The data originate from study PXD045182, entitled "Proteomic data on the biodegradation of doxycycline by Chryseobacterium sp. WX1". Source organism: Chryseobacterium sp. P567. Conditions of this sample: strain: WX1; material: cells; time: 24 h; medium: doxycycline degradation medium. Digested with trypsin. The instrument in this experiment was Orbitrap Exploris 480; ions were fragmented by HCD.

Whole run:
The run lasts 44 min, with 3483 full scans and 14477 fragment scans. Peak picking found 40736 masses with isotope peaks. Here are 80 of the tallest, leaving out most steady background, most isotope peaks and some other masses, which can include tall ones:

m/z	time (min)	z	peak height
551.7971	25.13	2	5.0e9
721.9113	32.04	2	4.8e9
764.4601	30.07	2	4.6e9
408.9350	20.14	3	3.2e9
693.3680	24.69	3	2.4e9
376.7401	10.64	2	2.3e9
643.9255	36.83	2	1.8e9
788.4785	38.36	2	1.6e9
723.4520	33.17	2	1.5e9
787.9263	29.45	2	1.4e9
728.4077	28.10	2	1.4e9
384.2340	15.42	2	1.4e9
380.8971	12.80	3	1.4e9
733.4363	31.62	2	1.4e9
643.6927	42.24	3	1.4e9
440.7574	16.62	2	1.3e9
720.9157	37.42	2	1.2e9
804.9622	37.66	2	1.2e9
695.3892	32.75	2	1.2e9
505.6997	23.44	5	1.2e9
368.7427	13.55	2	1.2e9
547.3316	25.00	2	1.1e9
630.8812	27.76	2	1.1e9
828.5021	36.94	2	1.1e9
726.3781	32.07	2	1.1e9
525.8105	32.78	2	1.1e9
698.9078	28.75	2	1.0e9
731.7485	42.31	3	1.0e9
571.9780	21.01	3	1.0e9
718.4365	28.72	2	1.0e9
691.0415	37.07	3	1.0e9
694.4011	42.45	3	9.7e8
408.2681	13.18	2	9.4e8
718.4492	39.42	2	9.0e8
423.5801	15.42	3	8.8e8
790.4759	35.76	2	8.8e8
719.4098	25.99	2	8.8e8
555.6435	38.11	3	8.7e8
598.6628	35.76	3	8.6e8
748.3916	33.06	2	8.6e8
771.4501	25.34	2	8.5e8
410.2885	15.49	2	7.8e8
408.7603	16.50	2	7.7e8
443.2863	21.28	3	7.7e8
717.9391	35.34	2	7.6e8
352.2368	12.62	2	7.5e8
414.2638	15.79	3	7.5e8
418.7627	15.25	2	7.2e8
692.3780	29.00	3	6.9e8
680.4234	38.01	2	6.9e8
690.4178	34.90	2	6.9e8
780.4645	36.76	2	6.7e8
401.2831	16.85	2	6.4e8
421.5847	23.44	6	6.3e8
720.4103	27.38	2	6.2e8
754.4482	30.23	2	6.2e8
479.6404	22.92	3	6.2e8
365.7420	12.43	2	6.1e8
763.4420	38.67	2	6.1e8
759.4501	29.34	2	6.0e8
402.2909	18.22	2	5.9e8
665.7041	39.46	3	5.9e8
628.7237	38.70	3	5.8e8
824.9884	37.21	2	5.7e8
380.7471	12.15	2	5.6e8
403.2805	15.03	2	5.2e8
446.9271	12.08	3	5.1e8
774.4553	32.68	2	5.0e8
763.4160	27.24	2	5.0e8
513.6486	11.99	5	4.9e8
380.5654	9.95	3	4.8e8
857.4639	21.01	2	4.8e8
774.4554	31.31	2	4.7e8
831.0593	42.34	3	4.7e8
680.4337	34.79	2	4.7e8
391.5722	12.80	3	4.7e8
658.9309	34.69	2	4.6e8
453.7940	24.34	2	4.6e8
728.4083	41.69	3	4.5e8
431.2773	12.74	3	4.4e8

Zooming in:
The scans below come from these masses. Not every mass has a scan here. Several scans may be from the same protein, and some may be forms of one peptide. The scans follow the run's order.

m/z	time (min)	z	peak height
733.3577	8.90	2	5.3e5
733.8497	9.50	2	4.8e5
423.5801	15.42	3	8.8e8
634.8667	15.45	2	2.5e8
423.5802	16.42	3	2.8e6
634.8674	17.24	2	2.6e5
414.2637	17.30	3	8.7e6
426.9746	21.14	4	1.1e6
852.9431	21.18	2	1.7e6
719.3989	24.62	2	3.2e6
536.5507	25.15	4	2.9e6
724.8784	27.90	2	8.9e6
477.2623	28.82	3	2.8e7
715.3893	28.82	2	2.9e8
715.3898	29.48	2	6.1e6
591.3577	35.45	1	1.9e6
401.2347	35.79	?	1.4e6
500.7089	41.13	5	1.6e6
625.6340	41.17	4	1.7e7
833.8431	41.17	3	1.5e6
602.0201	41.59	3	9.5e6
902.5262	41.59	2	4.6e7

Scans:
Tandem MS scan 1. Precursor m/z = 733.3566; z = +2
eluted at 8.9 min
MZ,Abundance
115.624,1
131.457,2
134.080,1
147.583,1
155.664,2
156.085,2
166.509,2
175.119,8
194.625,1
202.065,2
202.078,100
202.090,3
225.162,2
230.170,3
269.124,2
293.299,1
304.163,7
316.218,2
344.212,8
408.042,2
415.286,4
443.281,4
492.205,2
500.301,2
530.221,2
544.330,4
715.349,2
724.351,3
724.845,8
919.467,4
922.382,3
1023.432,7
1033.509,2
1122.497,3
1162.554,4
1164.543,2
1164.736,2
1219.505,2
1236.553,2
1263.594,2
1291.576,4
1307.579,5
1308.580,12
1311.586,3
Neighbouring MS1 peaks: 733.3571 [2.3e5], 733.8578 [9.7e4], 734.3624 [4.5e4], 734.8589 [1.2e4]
Marked peaks:
- y1 +R, 175.119
- y2 +E, 304.163
- y8, 922.382
- y9 +T, 1023.432
- y10 +V, 1122.497
- b1 +(tmt)-N, 344.212
- b2 +V, 443.281
- b3 +T, 544.330
- b7, 919.467
- b8 +N, 1033.509
- b9 +E, 1162.554
- b10 +E, 1291.576
- y4-NH3, 530.221
- a1, 316.218
- a2, 415.286
- a10, 1263.594
- precursor-H2O 2+, 724.351
- precursor-NH3 2+, 724.845
- cleaved tag, 230.170
Peptide: (tmt)-NVTSSSNNEER
Probability correct: 99%

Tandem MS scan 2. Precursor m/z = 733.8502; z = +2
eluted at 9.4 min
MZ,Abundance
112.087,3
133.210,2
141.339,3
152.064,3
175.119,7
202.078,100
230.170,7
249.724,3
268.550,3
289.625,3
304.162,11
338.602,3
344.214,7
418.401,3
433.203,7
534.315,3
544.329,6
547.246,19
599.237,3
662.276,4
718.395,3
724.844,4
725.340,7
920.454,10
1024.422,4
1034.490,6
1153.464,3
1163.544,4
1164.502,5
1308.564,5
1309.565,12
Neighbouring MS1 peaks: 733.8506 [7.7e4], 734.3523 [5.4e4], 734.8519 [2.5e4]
Relative to scan 1, the neutral mass is about 0.99 Da heavier. Shared peaks include scan 1's b1, b3, y1 and y2. Moved by the same mass: that scan's b7 to 920.454, b8 to 1034.490, b9 to 1163.544, y9 to 1024.422.
Marked peaks:
- y1 +R, 175.119
- y2 +E, 304.162
- y3 +E, 433.203
- y4 +N, 547.246
- y5 +N(deam), 662.276
- y9, 1024.422
- b1 +(tmt)-N, 344.214
- b3 +VT, 544.329
- b5 +SS, 718.395
- b7 +SN(deam), 920.454
- b8 +N, 1034.490
- b9 +E, 1163.544
- precursor-H2O 2+, 724.844
- precursor-NH3 2+, 725.340
- imm(R-NH3), 112.087
- cleaved tag, 230.170
Peptide: (tmt)-NVTSSSN(deam)NEER
Probability correct: 99%

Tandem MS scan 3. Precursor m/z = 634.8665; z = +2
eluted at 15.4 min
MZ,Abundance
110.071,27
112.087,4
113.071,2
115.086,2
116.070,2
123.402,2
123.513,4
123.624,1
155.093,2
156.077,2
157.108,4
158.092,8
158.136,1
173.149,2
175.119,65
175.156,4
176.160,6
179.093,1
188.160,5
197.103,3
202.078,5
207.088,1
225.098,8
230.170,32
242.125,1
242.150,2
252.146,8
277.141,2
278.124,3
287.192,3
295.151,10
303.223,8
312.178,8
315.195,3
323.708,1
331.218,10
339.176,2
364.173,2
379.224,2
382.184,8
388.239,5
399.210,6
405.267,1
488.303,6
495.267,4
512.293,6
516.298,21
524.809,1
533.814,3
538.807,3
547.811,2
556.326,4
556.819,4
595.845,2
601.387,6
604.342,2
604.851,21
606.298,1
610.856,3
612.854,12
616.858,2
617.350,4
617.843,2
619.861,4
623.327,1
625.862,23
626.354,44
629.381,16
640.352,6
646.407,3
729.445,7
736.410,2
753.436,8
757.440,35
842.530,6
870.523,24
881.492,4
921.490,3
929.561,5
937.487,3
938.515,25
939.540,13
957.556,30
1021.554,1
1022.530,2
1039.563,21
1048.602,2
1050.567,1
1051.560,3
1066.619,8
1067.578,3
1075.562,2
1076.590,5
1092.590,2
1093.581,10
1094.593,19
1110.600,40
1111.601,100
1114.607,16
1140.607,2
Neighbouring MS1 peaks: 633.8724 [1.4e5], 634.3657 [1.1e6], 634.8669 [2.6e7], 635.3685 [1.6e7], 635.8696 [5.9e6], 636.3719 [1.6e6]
Marked peaks:
- y1 +R, 175.119
- y2 +H, 312.178
- y3 +S, 399.210
- y4 +L, 512.293
- y5 +Q, 640.352
- y6 +L, 753.436
- y7 +Q, 881.492
- y8 +G, 938.515
- b1 +(tmt)-T, 331.218
- b2 +G, 388.239
- b3 +Q, 516.298
- b4 +L, 629.381
- b5 +Q, 757.440
- b6 +L, 870.523
- b7 +S, 957.556
- b8 2+ +H, 547.811
- y1-H2O, 157.108
- y1-NH3, 158.092
- y2-NH3, 295.151
- y3-NH3, 382.184
- y4-NH3, 495.267
- y5-NH3, 623.327
- y6-NH3, 736.410
- y8-NH3, 921.490
- b7-H2O, 939.540
- b8-H2O 2+, 538.807
- a1, 303.223
- a3, 488.303
- a4, 601.387
- a5, 729.445
- a6, 842.530
- a7, 929.561
- precursor-H2O 2+, 625.862
- precursor-NH3 2+, 626.354
- int. SH-CO, 197.103
- int. SH-H2O, 207.088
- int. SH, 225.098
- int. QL, 242.150
- imm(H), 110.071
- imm(R-NH3), 112.087
- cleaved tag, 230.170
Peptide: (tmt)-TGQLQLSHR
Probability correct: 99%

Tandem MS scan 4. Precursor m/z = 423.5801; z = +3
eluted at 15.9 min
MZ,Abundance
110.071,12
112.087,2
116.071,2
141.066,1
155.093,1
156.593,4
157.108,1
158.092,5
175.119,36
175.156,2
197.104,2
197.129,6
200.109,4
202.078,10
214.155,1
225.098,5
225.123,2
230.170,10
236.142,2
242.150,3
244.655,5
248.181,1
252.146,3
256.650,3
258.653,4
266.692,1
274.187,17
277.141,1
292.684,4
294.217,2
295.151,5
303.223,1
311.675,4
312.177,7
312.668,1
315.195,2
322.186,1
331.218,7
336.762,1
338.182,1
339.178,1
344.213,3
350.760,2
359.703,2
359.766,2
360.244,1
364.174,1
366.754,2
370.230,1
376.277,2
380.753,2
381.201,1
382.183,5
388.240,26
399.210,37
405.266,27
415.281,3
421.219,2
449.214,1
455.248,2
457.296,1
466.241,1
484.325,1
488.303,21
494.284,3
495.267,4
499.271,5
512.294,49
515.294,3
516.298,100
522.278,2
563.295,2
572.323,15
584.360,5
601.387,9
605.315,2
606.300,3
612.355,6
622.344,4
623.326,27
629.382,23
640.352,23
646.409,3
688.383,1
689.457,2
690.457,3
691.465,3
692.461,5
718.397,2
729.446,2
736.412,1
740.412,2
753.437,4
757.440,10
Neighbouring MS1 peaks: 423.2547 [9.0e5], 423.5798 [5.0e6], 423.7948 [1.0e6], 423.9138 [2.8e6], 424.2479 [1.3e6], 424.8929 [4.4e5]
The same neutral mass as scan 3, in a different charge state. Recurring here: that scan's b4, b5, y1, y2, y3, y4, y5 and y6.
Marked peaks:
- y1 +R, 175.119
- y2 +H, 312.177
- y2 2+, 156.593
- y3 +S, 399.210
- y3 2+, 200.109
- y4 +L, 512.294
- y4 2+, 256.650
- y5 +Q, 640.352
- y6 +L, 753.437
- b1 +(tmt)-T, 331.218
- b2 +G, 388.240
- b3 +Q, 516.298
- b4 +L, 629.382
- b5 +Q, 757.440
- y1-H2O, 157.108
- y1-NH3, 158.092
- y2-NH3, 295.151
- y3-H2O, 381.201
- y3-NH3, 382.183
- y4-H2O, 494.284
- y4-NH3, 495.267
- y5-H2O, 622.344
- y5-NH3, 623.326
- y5-H2O 2+, 311.675
- y6-NH3, 736.412
- b2-H2O, 370.230
- b3-NH3, 499.271
- b4-NH3, 612.355
- b5-NH3, 740.412
- a1, 303.223
- a2, 360.244
- a3, 488.303
- a4, 601.387
- a5, 729.446
- int. SH-CO, 197.104
- int. QL-CO, 214.155
- int. SH, 225.098
- int. QL, 242.150
- int. LSH, 338.182
- int. QLSH, 466.241
- imm(H), 110.071
- imm(R-NH3), 112.087
- cleaved tag, 230.170
Peptide: (tmt)-TGQLQLSHR
Probability correct: 99%

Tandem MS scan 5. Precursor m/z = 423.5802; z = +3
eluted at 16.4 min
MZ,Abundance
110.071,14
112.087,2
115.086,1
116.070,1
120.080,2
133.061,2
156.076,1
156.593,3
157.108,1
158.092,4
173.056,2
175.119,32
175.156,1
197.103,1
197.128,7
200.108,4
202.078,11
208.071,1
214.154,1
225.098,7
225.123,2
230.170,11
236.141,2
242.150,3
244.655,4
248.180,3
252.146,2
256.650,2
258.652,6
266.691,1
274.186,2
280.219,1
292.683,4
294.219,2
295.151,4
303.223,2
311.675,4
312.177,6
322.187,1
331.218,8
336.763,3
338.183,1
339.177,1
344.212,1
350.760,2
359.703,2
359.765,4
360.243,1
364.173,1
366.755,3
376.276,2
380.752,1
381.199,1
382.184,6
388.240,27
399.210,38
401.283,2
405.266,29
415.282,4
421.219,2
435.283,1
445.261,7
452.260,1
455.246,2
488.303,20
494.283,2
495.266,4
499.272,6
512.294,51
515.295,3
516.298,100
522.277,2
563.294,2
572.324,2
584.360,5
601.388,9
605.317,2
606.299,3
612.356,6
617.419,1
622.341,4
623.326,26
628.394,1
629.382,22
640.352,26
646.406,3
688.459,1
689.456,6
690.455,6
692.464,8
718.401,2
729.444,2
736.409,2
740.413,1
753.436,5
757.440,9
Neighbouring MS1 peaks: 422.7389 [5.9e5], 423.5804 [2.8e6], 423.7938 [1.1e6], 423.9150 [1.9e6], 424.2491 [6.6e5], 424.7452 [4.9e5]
The same precursor as scan 4. Recurring here: scan 4's y2, y2 2+, y3, y3 2+, y4, y4 2+, y5 and y6.
Marked peaks:
- y1 +R, 175.119
- y2 +H, 312.177
- y2 2+, 156.593
- y3 +S, 399.210
- y3 2+, 200.108
- y4 +L, 512.294
- y4 2+, 256.650
- y5 +Q, 640.352
- y6 +L, 753.436
- b1 +(tmt)-T, 331.218
- b2 +G, 388.240
- b3 +Q, 516.298
- b4 +L, 629.382
- b5 +Q, 757.440
- y1-H2O, 157.108
- y1-NH3, 158.092
- y2-NH3, 295.151
- y3-H2O, 381.199
- y3-NH3, 382.184
- y4-H2O, 494.283
- y4-NH3, 495.266
- y5-H2O, 622.341
- y5-NH3, 623.326
- y5-H2O 2+, 311.675
- y6-NH3, 736.409
- b3-NH3, 499.272
- b4-NH3, 612.356
- b5-NH3, 740.413
- a1, 303.223
- a2, 360.243
- a3, 488.303
- a4, 601.388
- a5, 729.444
- int. SH-CO, 197.103
- int. QL-CO, 214.154
- int. SH, 225.098
- int. QL, 242.150
- int. LSH, 338.183
- imm(H), 110.071
- imm(R-NH3), 112.087
- cleaved tag, 230.170
Peptide: (tmt)-TGQLQLSHR
Probability correct: 99%

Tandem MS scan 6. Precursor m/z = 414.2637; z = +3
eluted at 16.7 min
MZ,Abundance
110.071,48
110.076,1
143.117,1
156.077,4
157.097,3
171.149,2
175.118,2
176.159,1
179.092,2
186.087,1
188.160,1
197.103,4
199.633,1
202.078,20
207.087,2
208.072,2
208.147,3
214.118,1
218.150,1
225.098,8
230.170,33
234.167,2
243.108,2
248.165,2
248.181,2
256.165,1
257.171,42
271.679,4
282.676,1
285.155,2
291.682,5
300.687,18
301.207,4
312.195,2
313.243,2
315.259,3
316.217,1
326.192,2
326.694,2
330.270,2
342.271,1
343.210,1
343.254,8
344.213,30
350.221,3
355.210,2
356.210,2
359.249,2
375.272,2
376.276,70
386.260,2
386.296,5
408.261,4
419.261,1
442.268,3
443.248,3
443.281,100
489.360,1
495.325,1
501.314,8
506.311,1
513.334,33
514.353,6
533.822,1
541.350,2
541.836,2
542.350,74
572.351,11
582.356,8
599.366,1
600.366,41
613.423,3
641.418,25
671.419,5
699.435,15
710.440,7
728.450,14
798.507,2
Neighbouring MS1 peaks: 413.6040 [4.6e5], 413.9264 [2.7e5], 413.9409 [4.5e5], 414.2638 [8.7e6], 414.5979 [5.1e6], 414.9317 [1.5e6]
Marked peaks:
- y1 +K(tmt), 376.276
- y2 +H, 513.334
- y2 2+, 257.171
- y3 +S, 600.366
- y3 2+, 300.687
- y4 +V, 699.435
- y4 2+, 350.221
- y5 +V, 798.507
- b1 +(tmt)-N, 344.213
- b2 +V, 443.281
- b3 +V, 542.350
- b4 +V, 641.418
- b5 +S, 728.450
- y1-NH3, 359.249
- y2-H2O, 495.325
- y3-H2O, 582.356
- y3-H2O 2+, 291.682
- b5-H2O, 710.440
- a1, 316.217
- a3, 514.353
- a4, 613.423
- precursor-H2O 3+, 408.261
- int. SH-CO, 197.103
- int. SH-H2O, 207.087
- int. SH, 225.098
- imm(H), 110.071
- cleaved tag, 230.170
Peptide: (tmt)-NVVVSHK(tmt)
Probability correct: 99%

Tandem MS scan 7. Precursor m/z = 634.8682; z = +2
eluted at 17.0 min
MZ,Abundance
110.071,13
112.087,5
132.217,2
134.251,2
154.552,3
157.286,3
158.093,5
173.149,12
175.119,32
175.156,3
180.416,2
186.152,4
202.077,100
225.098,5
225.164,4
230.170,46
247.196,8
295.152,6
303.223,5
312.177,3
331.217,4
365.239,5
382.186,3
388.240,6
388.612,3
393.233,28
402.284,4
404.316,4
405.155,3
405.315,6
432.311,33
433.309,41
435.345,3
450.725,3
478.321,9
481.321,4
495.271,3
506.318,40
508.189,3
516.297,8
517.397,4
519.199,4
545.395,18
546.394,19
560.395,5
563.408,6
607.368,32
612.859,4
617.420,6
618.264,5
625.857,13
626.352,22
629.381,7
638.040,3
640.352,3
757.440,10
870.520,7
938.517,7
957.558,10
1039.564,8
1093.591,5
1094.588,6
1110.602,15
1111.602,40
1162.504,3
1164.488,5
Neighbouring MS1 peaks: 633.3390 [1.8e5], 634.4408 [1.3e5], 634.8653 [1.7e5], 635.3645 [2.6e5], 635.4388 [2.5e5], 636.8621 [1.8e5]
The same neutral mass as scan 5, at another charge. Shared peaks include scan 5's b1, b2, b3, b4, b5, y1, y2 and y5.
Marked peaks:
- y1 +R, 175.119
- y2 +H, 312.177
- y5 +QLS, 640.352
- y8 +GQL, 938.517
- b1 +(tmt)-T, 331.217
- b2 +G, 388.240
- b3 +Q, 516.297
- b4 +L, 629.381
- b5 +Q, 757.440
- b6 +L, 870.520
- b7 +S, 957.558
- y1-NH3, 158.093
- y2-NH3, 295.152
- y3-NH3, 382.186
- y4-NH3, 495.271
- a1, 303.223
- precursor-H2O 2+, 625.857
- precursor-NH3 2+, 626.352
- imm(H), 110.071
- imm(R-NH3), 112.087
- cleaved tag, 230.170
Peptide: (tmt)-TGQLQLSHR
Probability correct: 99%

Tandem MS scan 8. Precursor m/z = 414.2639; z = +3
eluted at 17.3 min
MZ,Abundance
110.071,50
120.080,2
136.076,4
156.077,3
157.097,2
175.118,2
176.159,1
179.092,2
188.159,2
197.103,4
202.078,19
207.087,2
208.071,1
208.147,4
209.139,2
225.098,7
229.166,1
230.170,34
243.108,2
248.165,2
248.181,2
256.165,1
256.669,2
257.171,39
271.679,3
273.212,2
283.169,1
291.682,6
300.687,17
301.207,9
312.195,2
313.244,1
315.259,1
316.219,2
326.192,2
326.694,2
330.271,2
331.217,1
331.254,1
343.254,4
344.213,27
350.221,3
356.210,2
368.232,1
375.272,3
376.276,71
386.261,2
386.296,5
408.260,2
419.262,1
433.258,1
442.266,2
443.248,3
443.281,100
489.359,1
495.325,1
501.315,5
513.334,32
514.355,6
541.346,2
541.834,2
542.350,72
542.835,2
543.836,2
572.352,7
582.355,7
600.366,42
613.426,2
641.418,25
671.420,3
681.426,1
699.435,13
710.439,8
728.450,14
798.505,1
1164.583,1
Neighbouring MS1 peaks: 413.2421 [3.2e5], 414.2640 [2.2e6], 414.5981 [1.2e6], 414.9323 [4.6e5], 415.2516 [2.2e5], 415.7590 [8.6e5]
Same precursor as scan 6. The peaks in common include scan 6's y1, y2, y2 2+, y3, y3 2+, y4, y4 2+ and y5.
Marked peaks:
- y1 +K(tmt), 376.276
- y2 +H, 513.334
- y2 2+, 257.171
- y3 +S, 600.366
- y3 2+, 300.687
- y4 +V, 699.435
- y4 2+, 350.221
- y5 +V, 798.505
- b1 +(tmt)-N, 344.213
- b2 +V, 443.281
- b3 +V, 542.350
- b4 +V, 641.418
- b5 +S, 728.450
- b6 2+ +H, 433.258
- y2-H2O, 495.325
- y3-H2O, 582.355
- y3-H2O 2+, 291.682
- y4-H2O, 681.426
- b5-H2O, 710.439
- a1, 316.219
- a3, 514.355
- a4, 613.426
- precursor-H2O 3+, 408.260
- int. SH-CO, 197.103
- int. SH-H2O, 207.087
- int. SH, 225.098
- imm(H), 110.071
- cleaved tag, 230.170
Peptide: (tmt)-NVVVSHK(tmt)
Probability correct: 99%

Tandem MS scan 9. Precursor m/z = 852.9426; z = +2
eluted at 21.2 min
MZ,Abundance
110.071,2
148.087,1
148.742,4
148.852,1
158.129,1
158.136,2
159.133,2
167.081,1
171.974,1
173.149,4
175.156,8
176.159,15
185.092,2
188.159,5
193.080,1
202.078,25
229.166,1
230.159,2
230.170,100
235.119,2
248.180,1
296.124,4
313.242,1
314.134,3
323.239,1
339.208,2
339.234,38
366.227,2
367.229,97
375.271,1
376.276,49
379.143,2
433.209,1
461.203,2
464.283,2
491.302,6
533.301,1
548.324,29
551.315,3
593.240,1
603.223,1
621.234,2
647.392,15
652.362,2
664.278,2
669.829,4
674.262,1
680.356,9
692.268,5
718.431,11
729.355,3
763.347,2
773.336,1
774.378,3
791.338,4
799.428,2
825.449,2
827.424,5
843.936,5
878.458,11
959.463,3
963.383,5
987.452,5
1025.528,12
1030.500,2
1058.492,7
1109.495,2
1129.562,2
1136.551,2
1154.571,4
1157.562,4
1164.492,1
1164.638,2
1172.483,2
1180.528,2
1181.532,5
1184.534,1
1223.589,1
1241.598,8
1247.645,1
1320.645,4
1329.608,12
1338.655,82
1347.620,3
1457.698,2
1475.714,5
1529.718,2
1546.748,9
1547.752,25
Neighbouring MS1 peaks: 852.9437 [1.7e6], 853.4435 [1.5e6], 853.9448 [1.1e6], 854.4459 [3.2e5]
Marked peaks:
- y1 +K(tmt), 376.276
- y2 +D, 491.302
- y3 +G, 548.324
- y4 +V, 647.392
- y5 +A, 718.431
- y6 +C(cam), 878.458
- y7 +F, 1025.528
- y8 +E, 1154.571
- y9 +S, 1241.598
- y10 +P, 1338.655
- y10 2+, 669.829
- b1 +(tmt)-H, 367.229
- b2 +P, 464.283
- b3 +S, 551.315
- b4 +E, 680.356
- b5 +F, 827.424
- b6 +C(cam), 987.452
- b7 +A, 1058.492
- b8 +V, 1157.562
- b10 +GD, 1329.608
- y8-H2O, 1136.551
- y9-H2O, 1223.589
- y10-H2O, 1320.645
- b3-H2O, 533.301
- a1, 339.234
- a4, 652.362
- a5, 799.428
- a6, 959.463
- a7, 1030.500
- a8, 1129.562
- precursor-H2O 2+, 843.936
- int. PS-H2O, 167.081
- int. PS, 185.092
- int. PSE-H2O, 296.124
- int. PSE, 314.134
- int. FC(cam)A, 379.143
- int. PSEF, 461.203
- int. PSEFC(cam), 621.234
- int. PSEFC(cam)A, 692.268
- imm(H), 110.071
- cleaved tag, 230.170
Peptide: (tmt)-HPSEFC(cam)AVGDK(tmt)
Probability correct: 99%

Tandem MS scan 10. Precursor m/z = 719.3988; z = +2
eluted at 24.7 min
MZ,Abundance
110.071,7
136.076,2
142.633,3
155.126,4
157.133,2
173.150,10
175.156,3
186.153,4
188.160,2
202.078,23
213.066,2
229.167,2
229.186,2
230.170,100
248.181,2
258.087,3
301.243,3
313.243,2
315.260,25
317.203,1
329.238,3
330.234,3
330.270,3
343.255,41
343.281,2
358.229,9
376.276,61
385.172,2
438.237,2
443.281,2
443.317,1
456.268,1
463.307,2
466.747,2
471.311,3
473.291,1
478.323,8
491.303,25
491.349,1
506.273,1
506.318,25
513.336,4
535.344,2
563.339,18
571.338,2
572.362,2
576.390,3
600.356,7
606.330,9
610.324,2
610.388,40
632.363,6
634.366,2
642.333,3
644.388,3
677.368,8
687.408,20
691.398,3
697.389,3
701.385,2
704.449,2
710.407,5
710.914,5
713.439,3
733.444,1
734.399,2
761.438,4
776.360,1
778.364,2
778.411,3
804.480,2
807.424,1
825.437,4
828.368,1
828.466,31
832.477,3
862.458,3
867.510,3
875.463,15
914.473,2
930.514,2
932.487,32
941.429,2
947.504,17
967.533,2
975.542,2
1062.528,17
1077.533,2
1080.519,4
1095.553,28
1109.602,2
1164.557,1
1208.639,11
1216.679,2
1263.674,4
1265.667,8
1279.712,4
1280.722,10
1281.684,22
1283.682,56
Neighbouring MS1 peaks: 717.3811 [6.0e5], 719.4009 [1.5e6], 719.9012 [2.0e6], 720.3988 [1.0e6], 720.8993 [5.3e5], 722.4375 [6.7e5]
Marked peaks:
- y1 +K(tmt), 376.276
- y2 +D, 491.303
- y3 +D, 606.330
- y4 +A, 677.368
- y5 +T, 778.411
- y6 +P, 875.463
- y6 2+, 438.237
- y7 +G, 932.487
- y7 2+, 466.747
- y8 +Y, 1095.553
- b1 +(tmt)-L, 343.255
- b2 +Y, 506.318
- b3 +G, 563.339
- b5 +PT, 761.438
- b6 +A, 832.477
- b7 +D, 947.504
- b8 +D, 1062.528
- y2-H2O, 473.291
- y7-H2O, 914.473
- y8-H2O, 1077.533
- a1, 315.260
- a2, 478.323
- a3, 535.344
- a5, 733.444
- a6, 804.480
- int. PTAD, 385.172
- imm(Y), 136.076
- cleaved tag, 230.170
Peptide: (tmt)-LYGPTADDK(tmt)
Probability correct: 90%

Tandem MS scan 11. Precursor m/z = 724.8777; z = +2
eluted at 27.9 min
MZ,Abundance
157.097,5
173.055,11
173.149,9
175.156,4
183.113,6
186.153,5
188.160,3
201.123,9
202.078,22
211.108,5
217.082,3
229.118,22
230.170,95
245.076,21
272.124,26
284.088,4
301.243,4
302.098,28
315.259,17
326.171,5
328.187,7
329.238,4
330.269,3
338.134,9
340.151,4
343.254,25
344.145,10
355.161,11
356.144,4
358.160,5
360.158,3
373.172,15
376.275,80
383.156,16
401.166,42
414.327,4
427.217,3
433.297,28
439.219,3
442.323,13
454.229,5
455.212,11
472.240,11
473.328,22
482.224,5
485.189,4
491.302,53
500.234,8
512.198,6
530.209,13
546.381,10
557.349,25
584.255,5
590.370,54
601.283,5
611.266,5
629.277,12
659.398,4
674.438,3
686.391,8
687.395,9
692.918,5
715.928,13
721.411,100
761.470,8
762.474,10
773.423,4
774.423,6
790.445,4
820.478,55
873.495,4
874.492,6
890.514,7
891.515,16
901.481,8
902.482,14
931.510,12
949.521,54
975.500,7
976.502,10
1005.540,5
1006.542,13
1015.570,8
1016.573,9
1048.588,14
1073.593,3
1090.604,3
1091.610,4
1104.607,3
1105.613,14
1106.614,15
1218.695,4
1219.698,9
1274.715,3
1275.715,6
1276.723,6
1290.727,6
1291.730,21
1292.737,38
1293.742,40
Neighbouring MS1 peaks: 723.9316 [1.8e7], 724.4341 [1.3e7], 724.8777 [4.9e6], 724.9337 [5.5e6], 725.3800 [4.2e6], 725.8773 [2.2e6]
Marked peaks:
- y1 +K(tmt), 376.275
- y2 +D, 491.302
- y3 +V, 590.370
- y4 +M, 721.411
- y5 +V, 820.478
- y6 +E, 949.521
- y7 +V, 1048.588
- b2 +VG, 157.097
- b3 +D, 272.124
- b4 +E, 401.166
- b5 +V, 500.234
- b6 +E, 629.277
- y6-H2O, 931.510
- b4-H2O, 383.156
- b5-H2O, 482.224
- b6-H2O, 611.266
- a4, 373.172
- a5, 472.240
- a6, 601.283
- int. GDE-H2O, 284.088
- int. GDE, 302.098
- int. VEV, 328.187
- int. EVE-H2O, 340.151
- int. DEV, 344.145
- int. EVE, 358.160
- int. EVM, 360.158
- cleaved tag, 230.170
Peptide: VGDEVEVMVDK(tmt)
Probability correct: 99%

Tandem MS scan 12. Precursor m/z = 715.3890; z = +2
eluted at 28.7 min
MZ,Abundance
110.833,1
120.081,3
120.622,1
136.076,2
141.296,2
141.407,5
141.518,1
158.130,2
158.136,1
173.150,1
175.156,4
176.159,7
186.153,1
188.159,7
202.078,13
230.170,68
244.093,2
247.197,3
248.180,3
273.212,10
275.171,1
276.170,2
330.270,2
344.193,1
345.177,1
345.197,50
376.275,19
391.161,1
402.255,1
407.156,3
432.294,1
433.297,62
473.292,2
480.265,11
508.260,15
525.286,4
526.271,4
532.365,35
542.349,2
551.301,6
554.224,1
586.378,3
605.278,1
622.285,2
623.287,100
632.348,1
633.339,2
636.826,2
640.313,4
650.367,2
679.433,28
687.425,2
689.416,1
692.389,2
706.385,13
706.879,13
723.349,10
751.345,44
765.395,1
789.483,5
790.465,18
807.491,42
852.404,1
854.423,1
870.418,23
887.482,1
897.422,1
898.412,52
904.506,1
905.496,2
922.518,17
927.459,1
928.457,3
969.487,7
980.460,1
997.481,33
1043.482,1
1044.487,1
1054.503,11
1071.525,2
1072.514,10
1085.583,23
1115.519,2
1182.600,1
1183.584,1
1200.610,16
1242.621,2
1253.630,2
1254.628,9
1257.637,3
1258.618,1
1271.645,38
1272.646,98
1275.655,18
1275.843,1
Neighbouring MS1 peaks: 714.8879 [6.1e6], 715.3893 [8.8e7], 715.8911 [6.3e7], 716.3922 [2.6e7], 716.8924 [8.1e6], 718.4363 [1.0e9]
Marked peaks:
- y1 +K(tmt), 376.275
- y2 +G, 433.297
- y3 +V, 532.365
- y4 +F, 679.433
- y5 +Q, 807.491
- y6 +D, 922.518
- y7 +Y, 1085.583
- b1 +(tmt)-D, 345.197
- b2 +Y, 508.260
- b3 +D, 623.287
- b4 +Q, 751.345
- b5 +F, 898.412
- b6 +V, 997.481
- b7 +G, 1054.503
- y5-NH3, 790.465
- y6-H2O, 904.506
- y6-NH3, 905.496
- b3-H2O, 605.278
- b6-NH3, 980.460
- a2, 480.265
- a4, 723.349
- a5, 870.418
- a6, 969.487
- precursor-H2O 2+, 706.385
- precursor-NH3 2+, 706.879
- int. DQ, 244.093
- int. DQF, 391.161
- int. YDQ, 407.156
- int. YDQF, 554.224
- imm(F), 120.081
- imm(Y), 136.076
- cleaved tag, 230.170
Peptide: (tmt)-DYDQFVGK(tmt)
Probability correct: 99%

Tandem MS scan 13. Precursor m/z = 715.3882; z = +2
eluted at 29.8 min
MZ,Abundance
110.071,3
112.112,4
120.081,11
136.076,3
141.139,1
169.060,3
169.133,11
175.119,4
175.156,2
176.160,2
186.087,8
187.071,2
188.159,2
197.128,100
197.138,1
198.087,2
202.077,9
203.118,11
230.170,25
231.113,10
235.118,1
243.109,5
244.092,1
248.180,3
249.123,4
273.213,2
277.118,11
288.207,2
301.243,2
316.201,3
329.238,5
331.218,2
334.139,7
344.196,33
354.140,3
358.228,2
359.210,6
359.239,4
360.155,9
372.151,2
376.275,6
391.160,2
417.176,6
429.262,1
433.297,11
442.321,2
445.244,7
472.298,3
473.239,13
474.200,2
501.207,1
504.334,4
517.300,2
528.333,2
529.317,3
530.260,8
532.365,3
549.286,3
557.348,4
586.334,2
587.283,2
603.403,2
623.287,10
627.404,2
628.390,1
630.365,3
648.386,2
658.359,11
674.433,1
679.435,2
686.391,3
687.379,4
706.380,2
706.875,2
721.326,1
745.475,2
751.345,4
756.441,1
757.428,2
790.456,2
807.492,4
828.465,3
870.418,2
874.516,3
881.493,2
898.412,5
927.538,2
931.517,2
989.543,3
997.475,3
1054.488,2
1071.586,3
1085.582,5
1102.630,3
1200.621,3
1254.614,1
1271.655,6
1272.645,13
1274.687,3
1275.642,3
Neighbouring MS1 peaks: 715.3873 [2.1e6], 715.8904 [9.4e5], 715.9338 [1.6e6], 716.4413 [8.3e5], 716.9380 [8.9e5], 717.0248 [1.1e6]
Same precursor as scan 12. The peaks in common include that scan's b5, b6, y1, y2, y3, y4, y5 and y7.
Marked peaks:
- y1 +K(tmt), 376.275
- y2 +G, 433.297
- y3 +V, 532.365
- y4 +F, 679.435
- y5 +Q, 807.492
- y7 +YD, 1085.582
- b3 +(tmt)-DYD, 623.287
- b4 +Q, 751.345
- b5 +F, 898.412
- b6 +V, 997.475
- a5, 870.418
- precursor-H2O 2+, 706.380
- precursor-NH3 2+, 706.875
- imm(F), 120.081
- imm(Y), 136.076
- cleaved tag, 230.170
Peptide: (tmt)-DYDQFVGK(tmt)
Probability correct: 90%

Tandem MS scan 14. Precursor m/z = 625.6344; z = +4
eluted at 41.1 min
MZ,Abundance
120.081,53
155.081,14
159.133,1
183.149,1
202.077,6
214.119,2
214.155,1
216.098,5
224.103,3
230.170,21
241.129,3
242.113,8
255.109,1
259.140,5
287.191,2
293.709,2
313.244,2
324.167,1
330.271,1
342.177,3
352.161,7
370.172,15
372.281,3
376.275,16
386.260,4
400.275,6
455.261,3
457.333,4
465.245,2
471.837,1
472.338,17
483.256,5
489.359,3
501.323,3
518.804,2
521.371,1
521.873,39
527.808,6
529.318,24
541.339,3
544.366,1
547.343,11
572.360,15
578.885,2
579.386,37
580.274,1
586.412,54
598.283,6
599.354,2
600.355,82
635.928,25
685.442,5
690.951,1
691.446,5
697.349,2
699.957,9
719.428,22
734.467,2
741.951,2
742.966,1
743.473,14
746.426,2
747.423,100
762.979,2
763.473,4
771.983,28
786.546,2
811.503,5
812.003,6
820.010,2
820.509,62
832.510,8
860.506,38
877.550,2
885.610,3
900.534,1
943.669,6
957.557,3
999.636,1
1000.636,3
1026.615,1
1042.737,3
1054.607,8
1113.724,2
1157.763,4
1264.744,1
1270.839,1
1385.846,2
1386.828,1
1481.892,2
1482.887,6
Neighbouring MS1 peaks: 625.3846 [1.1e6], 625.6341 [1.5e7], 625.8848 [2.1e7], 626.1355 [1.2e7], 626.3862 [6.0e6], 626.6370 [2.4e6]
Marked peaks:
- y1 +K(tmt), 376.275
- y2 +I, 489.359
- y3 +P, 586.412
- y3 2+, 293.709
- y4 +K(tmt), 943.669
- y4 2+, 472.338
- y5 +V, 1042.737
- y5 2+, 521.873
- y6 +D, 1157.763
- y6 2+, 579.386
- y7 +I, 1270.839
- y7 2+, 635.928
- y8 2+ +Q, 699.957
- y9 2+ +S, 743.473
- y10 2+ +G, 771.983
- y11 2+ +P, 820.509
- y11 3+, 547.343
- b1 +(tmt)-G, 287.191
- b2 +I, 400.275
- b3 +E, 529.318
- b4 +A, 600.355
- b5 +F, 747.423
- b6 +L, 860.506
- b7 +P, 957.557
- y8-H2O 2+, 690.951
- y8-NH3 2+, 691.446
- y9-H2O 2+, 734.467
- y10-H2O 2+, 762.979
- y10-NH3 2+, 763.473
- y11-H2O 2+, 811.503
- y11-NH3 2+, 812.003
- a2, 372.281
- a3, 501.323
- a4, 572.360
- a5, 719.428
- a6, 832.510
- int. PG, 155.081
- int. SQ, 216.098
- int. PGS-H2O, 224.103
- int. PGS, 242.113
- int. PGSQ, 370.172
- int. VK(tmt), 457.333
- int. PGSQI, 483.256
- int. PGSQID, 598.283
- int. IDVK(tmt), 685.442
- imm(F), 120.081
- cleaved tag, 230.170
Peptide: (tmt)-GIEAFLPGSQIDVK(tmt)PIK(tmt)
Probability correct: 99%

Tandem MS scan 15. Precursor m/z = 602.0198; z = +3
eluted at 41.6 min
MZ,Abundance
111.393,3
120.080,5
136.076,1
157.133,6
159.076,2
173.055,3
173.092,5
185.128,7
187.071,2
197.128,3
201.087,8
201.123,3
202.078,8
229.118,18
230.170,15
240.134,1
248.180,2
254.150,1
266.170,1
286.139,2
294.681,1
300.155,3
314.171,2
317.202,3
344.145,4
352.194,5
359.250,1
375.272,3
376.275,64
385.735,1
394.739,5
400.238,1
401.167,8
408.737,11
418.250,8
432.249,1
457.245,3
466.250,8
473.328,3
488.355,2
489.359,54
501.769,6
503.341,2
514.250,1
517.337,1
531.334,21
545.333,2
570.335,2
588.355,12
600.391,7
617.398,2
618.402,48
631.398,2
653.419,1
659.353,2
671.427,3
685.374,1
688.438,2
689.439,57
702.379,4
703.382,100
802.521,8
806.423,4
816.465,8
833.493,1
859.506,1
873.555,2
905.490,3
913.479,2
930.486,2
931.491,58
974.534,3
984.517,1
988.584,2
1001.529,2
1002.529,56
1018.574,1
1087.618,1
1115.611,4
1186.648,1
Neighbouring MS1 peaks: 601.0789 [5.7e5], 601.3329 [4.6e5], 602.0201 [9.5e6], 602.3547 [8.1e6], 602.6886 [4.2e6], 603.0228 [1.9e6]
Marked peaks:
- y1 +K(tmt), 376.275
- y2 +L, 489.359
- y3 +E, 618.402
- y4 +A, 689.439
- y5 +L, 802.521
- y6 +A, 873.555
- y7 +D, 988.584
- b1 +(tmt)-S, 317.202
- b2 +T, 418.250
- b3 +L, 531.334
- b4 +G, 588.355
- b5 +D, 703.382
- b6 +I, 816.465
- b7 +D, 931.491
- b8 +A, 1002.529
- b9 +L, 1115.611
- b10 +A, 1186.648
- y1-NH3, 359.250
- y3-H2O, 600.391
- y4-H2O, 671.427
- b2-H2O, 400.238
- b5-H2O, 685.374
- b7-H2O, 913.479
- b8-H2O, 984.517
- a3, 503.341
- a8, 974.534
- a9, 1087.618
- int. AL-CO, 157.133
- int. DA-CO, 159.076
- int. GD, 173.055
- int. AE-CO, 173.092
- int. AL, 185.128
- int. DA, 187.071
- int. AE, 201.087
- int. DI-CO, 201.123
- int. DI, 229.118
- int. LGD, 286.139
- int. IDA, 300.155
- int. LAE, 314.171
- int. DID, 344.145
- int. GDID, 401.167
- cleaved tag, 230.170
Peptide: (tmt)-STLGDIDALAELK(tmt)
Probability correct: 99%

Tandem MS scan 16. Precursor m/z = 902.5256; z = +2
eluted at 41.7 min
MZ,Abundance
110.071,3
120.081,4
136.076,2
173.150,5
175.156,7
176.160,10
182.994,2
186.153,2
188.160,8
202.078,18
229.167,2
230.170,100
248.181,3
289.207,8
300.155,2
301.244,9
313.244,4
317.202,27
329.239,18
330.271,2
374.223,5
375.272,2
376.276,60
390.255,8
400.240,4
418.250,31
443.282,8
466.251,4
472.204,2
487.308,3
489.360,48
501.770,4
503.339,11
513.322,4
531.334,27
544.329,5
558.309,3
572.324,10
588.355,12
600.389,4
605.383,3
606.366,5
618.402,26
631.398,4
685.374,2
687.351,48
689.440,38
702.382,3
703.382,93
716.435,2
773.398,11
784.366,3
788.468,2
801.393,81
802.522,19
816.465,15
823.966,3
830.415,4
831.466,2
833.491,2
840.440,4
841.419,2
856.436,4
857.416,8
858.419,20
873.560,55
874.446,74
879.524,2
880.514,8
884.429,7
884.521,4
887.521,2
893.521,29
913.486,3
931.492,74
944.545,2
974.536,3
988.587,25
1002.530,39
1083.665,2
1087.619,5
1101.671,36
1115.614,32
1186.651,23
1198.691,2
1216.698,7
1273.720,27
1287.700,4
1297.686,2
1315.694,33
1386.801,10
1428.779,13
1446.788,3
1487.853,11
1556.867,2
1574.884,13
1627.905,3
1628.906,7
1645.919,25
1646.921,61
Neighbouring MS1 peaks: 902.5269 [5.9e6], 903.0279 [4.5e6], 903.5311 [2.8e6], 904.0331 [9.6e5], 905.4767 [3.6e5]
Same neutral mass as scan 15, in a different charge state and at about the same time. Recurring here: that scan's b10, y1, y2, y3, y4, y5, y6 and y7.
Marked peaks:
- y1 +K(tmt), 376.276
- y2 +L, 489.360
- y3 +E, 618.402
- y4 +A, 689.440
- y5 +L, 802.522
- y6 +A, 873.560
- y7 +D, 988.587
- y8 +I, 1101.671
- y9 +D, 1216.698
- y10 +G, 1273.720
- y11 +L, 1386.801
- y12 +T, 1487.853
- b1 +(tmt)-S, 317.202
- b2 +T, 418.250
- b3 +L, 531.334
- b4 +G, 588.355
- b5 +D, 703.382
- b6 +I, 816.465
- b7 +D, 931.492
- b8 +A, 1002.530
- b9 +L, 1115.614
- b10 +A, 1186.651
- b11 +E, 1315.694
- b12 +L, 1428.779
- y3-H2O, 600.389
- y8-H2O, 1083.665
- y9-H2O, 1198.691
- b2-H2O, 400.240
- b3-H2O, 513.322
- b5-H2O, 685.374
- b7-H2O, 913.486
- b11-H2O, 1297.686
- a1, 289.207
- a2, 390.255
- a3, 503.339
- a6, 788.468
- a8, 974.536
- a9, 1087.619
- a11, 1287.700
- precursor-H2O 2+, 893.521
- int. IDA, 300.155
- cleaved tag, 230.170
Peptide: (tmt)-STLGDIDALAELK(tmt)
Probability correct: 99%

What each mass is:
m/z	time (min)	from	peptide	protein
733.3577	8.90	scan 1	(tmt)-NVTSSSNNEER	a variant or close relative of Small ribosomal subunit protein bS1 (A0A0N1KSP9)
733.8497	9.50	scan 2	(tmt)-NVTSSSN(deam)NEER	a variant or close relative of Small ribosomal subunit protein bS1 (A0A0N1KSP9)
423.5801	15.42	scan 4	(tmt)-TGQLQLSHR	Small ribosomal subunit protein bS1 (A0A0N1KSP9)
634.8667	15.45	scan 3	(tmt)-TGQLQLSHR	Small ribosomal subunit protein bS1 (A0A0N1KSP9)
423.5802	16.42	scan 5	(tmt)-TGQLQLSHR	Small ribosomal subunit protein bS1 (A0A0N1KSP9)
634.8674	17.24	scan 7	(tmt)-TGQLQLSHR	Small ribosomal subunit protein bS1 (A0A0N1KSP9)
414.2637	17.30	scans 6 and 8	(tmt)-NVVVSHK(tmt)	Small ribosomal subunit protein bS1 (A0A0N1KSP9)
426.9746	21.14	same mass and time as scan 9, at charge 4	(tmt)-HPSEFC(cam)AVGDK(tmt)	Small ribosomal subunit protein bS1 (A0A0N1KSP9)
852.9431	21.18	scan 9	(tmt)-HPSEFC(cam)AVGDK(tmt)	Small ribosomal subunit protein bS1 (A0A0N1KSP9)
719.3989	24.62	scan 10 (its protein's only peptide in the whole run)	(tmt)-LYGPTADDK(tmt)	Damage-inducible protein DinB (A0A411DMR8) (rests on one peptide)
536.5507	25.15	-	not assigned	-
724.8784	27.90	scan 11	VGDEVEVMVDK(tmt)	Small ribosomal subunit protein bS1 (A0A0N1KSP9)
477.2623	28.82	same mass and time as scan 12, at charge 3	(tmt)-DYDQFVGK(tmt)	Small ribosomal subunit protein bS1 (A0A0N1KSP9)
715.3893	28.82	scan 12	(tmt)-DYDQFVGK(tmt)	Small ribosomal subunit protein bS1 (A0A0N1KSP9)
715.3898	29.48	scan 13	(tmt)-DYDQFVGK(tmt)	Small ribosomal subunit protein bS1 (A0A0N1KSP9)
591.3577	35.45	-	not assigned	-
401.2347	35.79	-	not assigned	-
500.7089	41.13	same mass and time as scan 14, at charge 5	(tmt)-GIEAFLPGSQIDVK(tmt)PIK(tmt)	Small ribosomal subunit protein bS1 (A0A0N1KSP9)
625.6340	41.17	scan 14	(tmt)-GIEAFLPGSQIDVK(tmt)PIK(tmt)	Small ribosomal subunit protein bS1 (A0A0N1KSP9)
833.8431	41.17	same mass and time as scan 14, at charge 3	(tmt)-GIEAFLPGSQIDVK(tmt)PIK(tmt)	Small ribosomal subunit protein bS1 (A0A0N1KSP9)
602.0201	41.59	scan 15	(tmt)-STLGDIDALAELK(tmt)	Small ribosomal subunit protein bS1 (A0A0N1KSP9)
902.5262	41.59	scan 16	(tmt)-STLGDIDALAELK(tmt)	Small ribosomal subunit protein bS1 (A0A0N1KSP9)

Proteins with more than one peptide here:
- Scans 1, 2, 3, 4, 5, 6, 7, 8, 9, 11, 12, 13, 14, 15 and 16: 8 peptides of Small ribosomal subunit protein bS1 (AOB46_04880, A0A0N1KSP9, Chryseobacterium indologenes) or of its close relatives.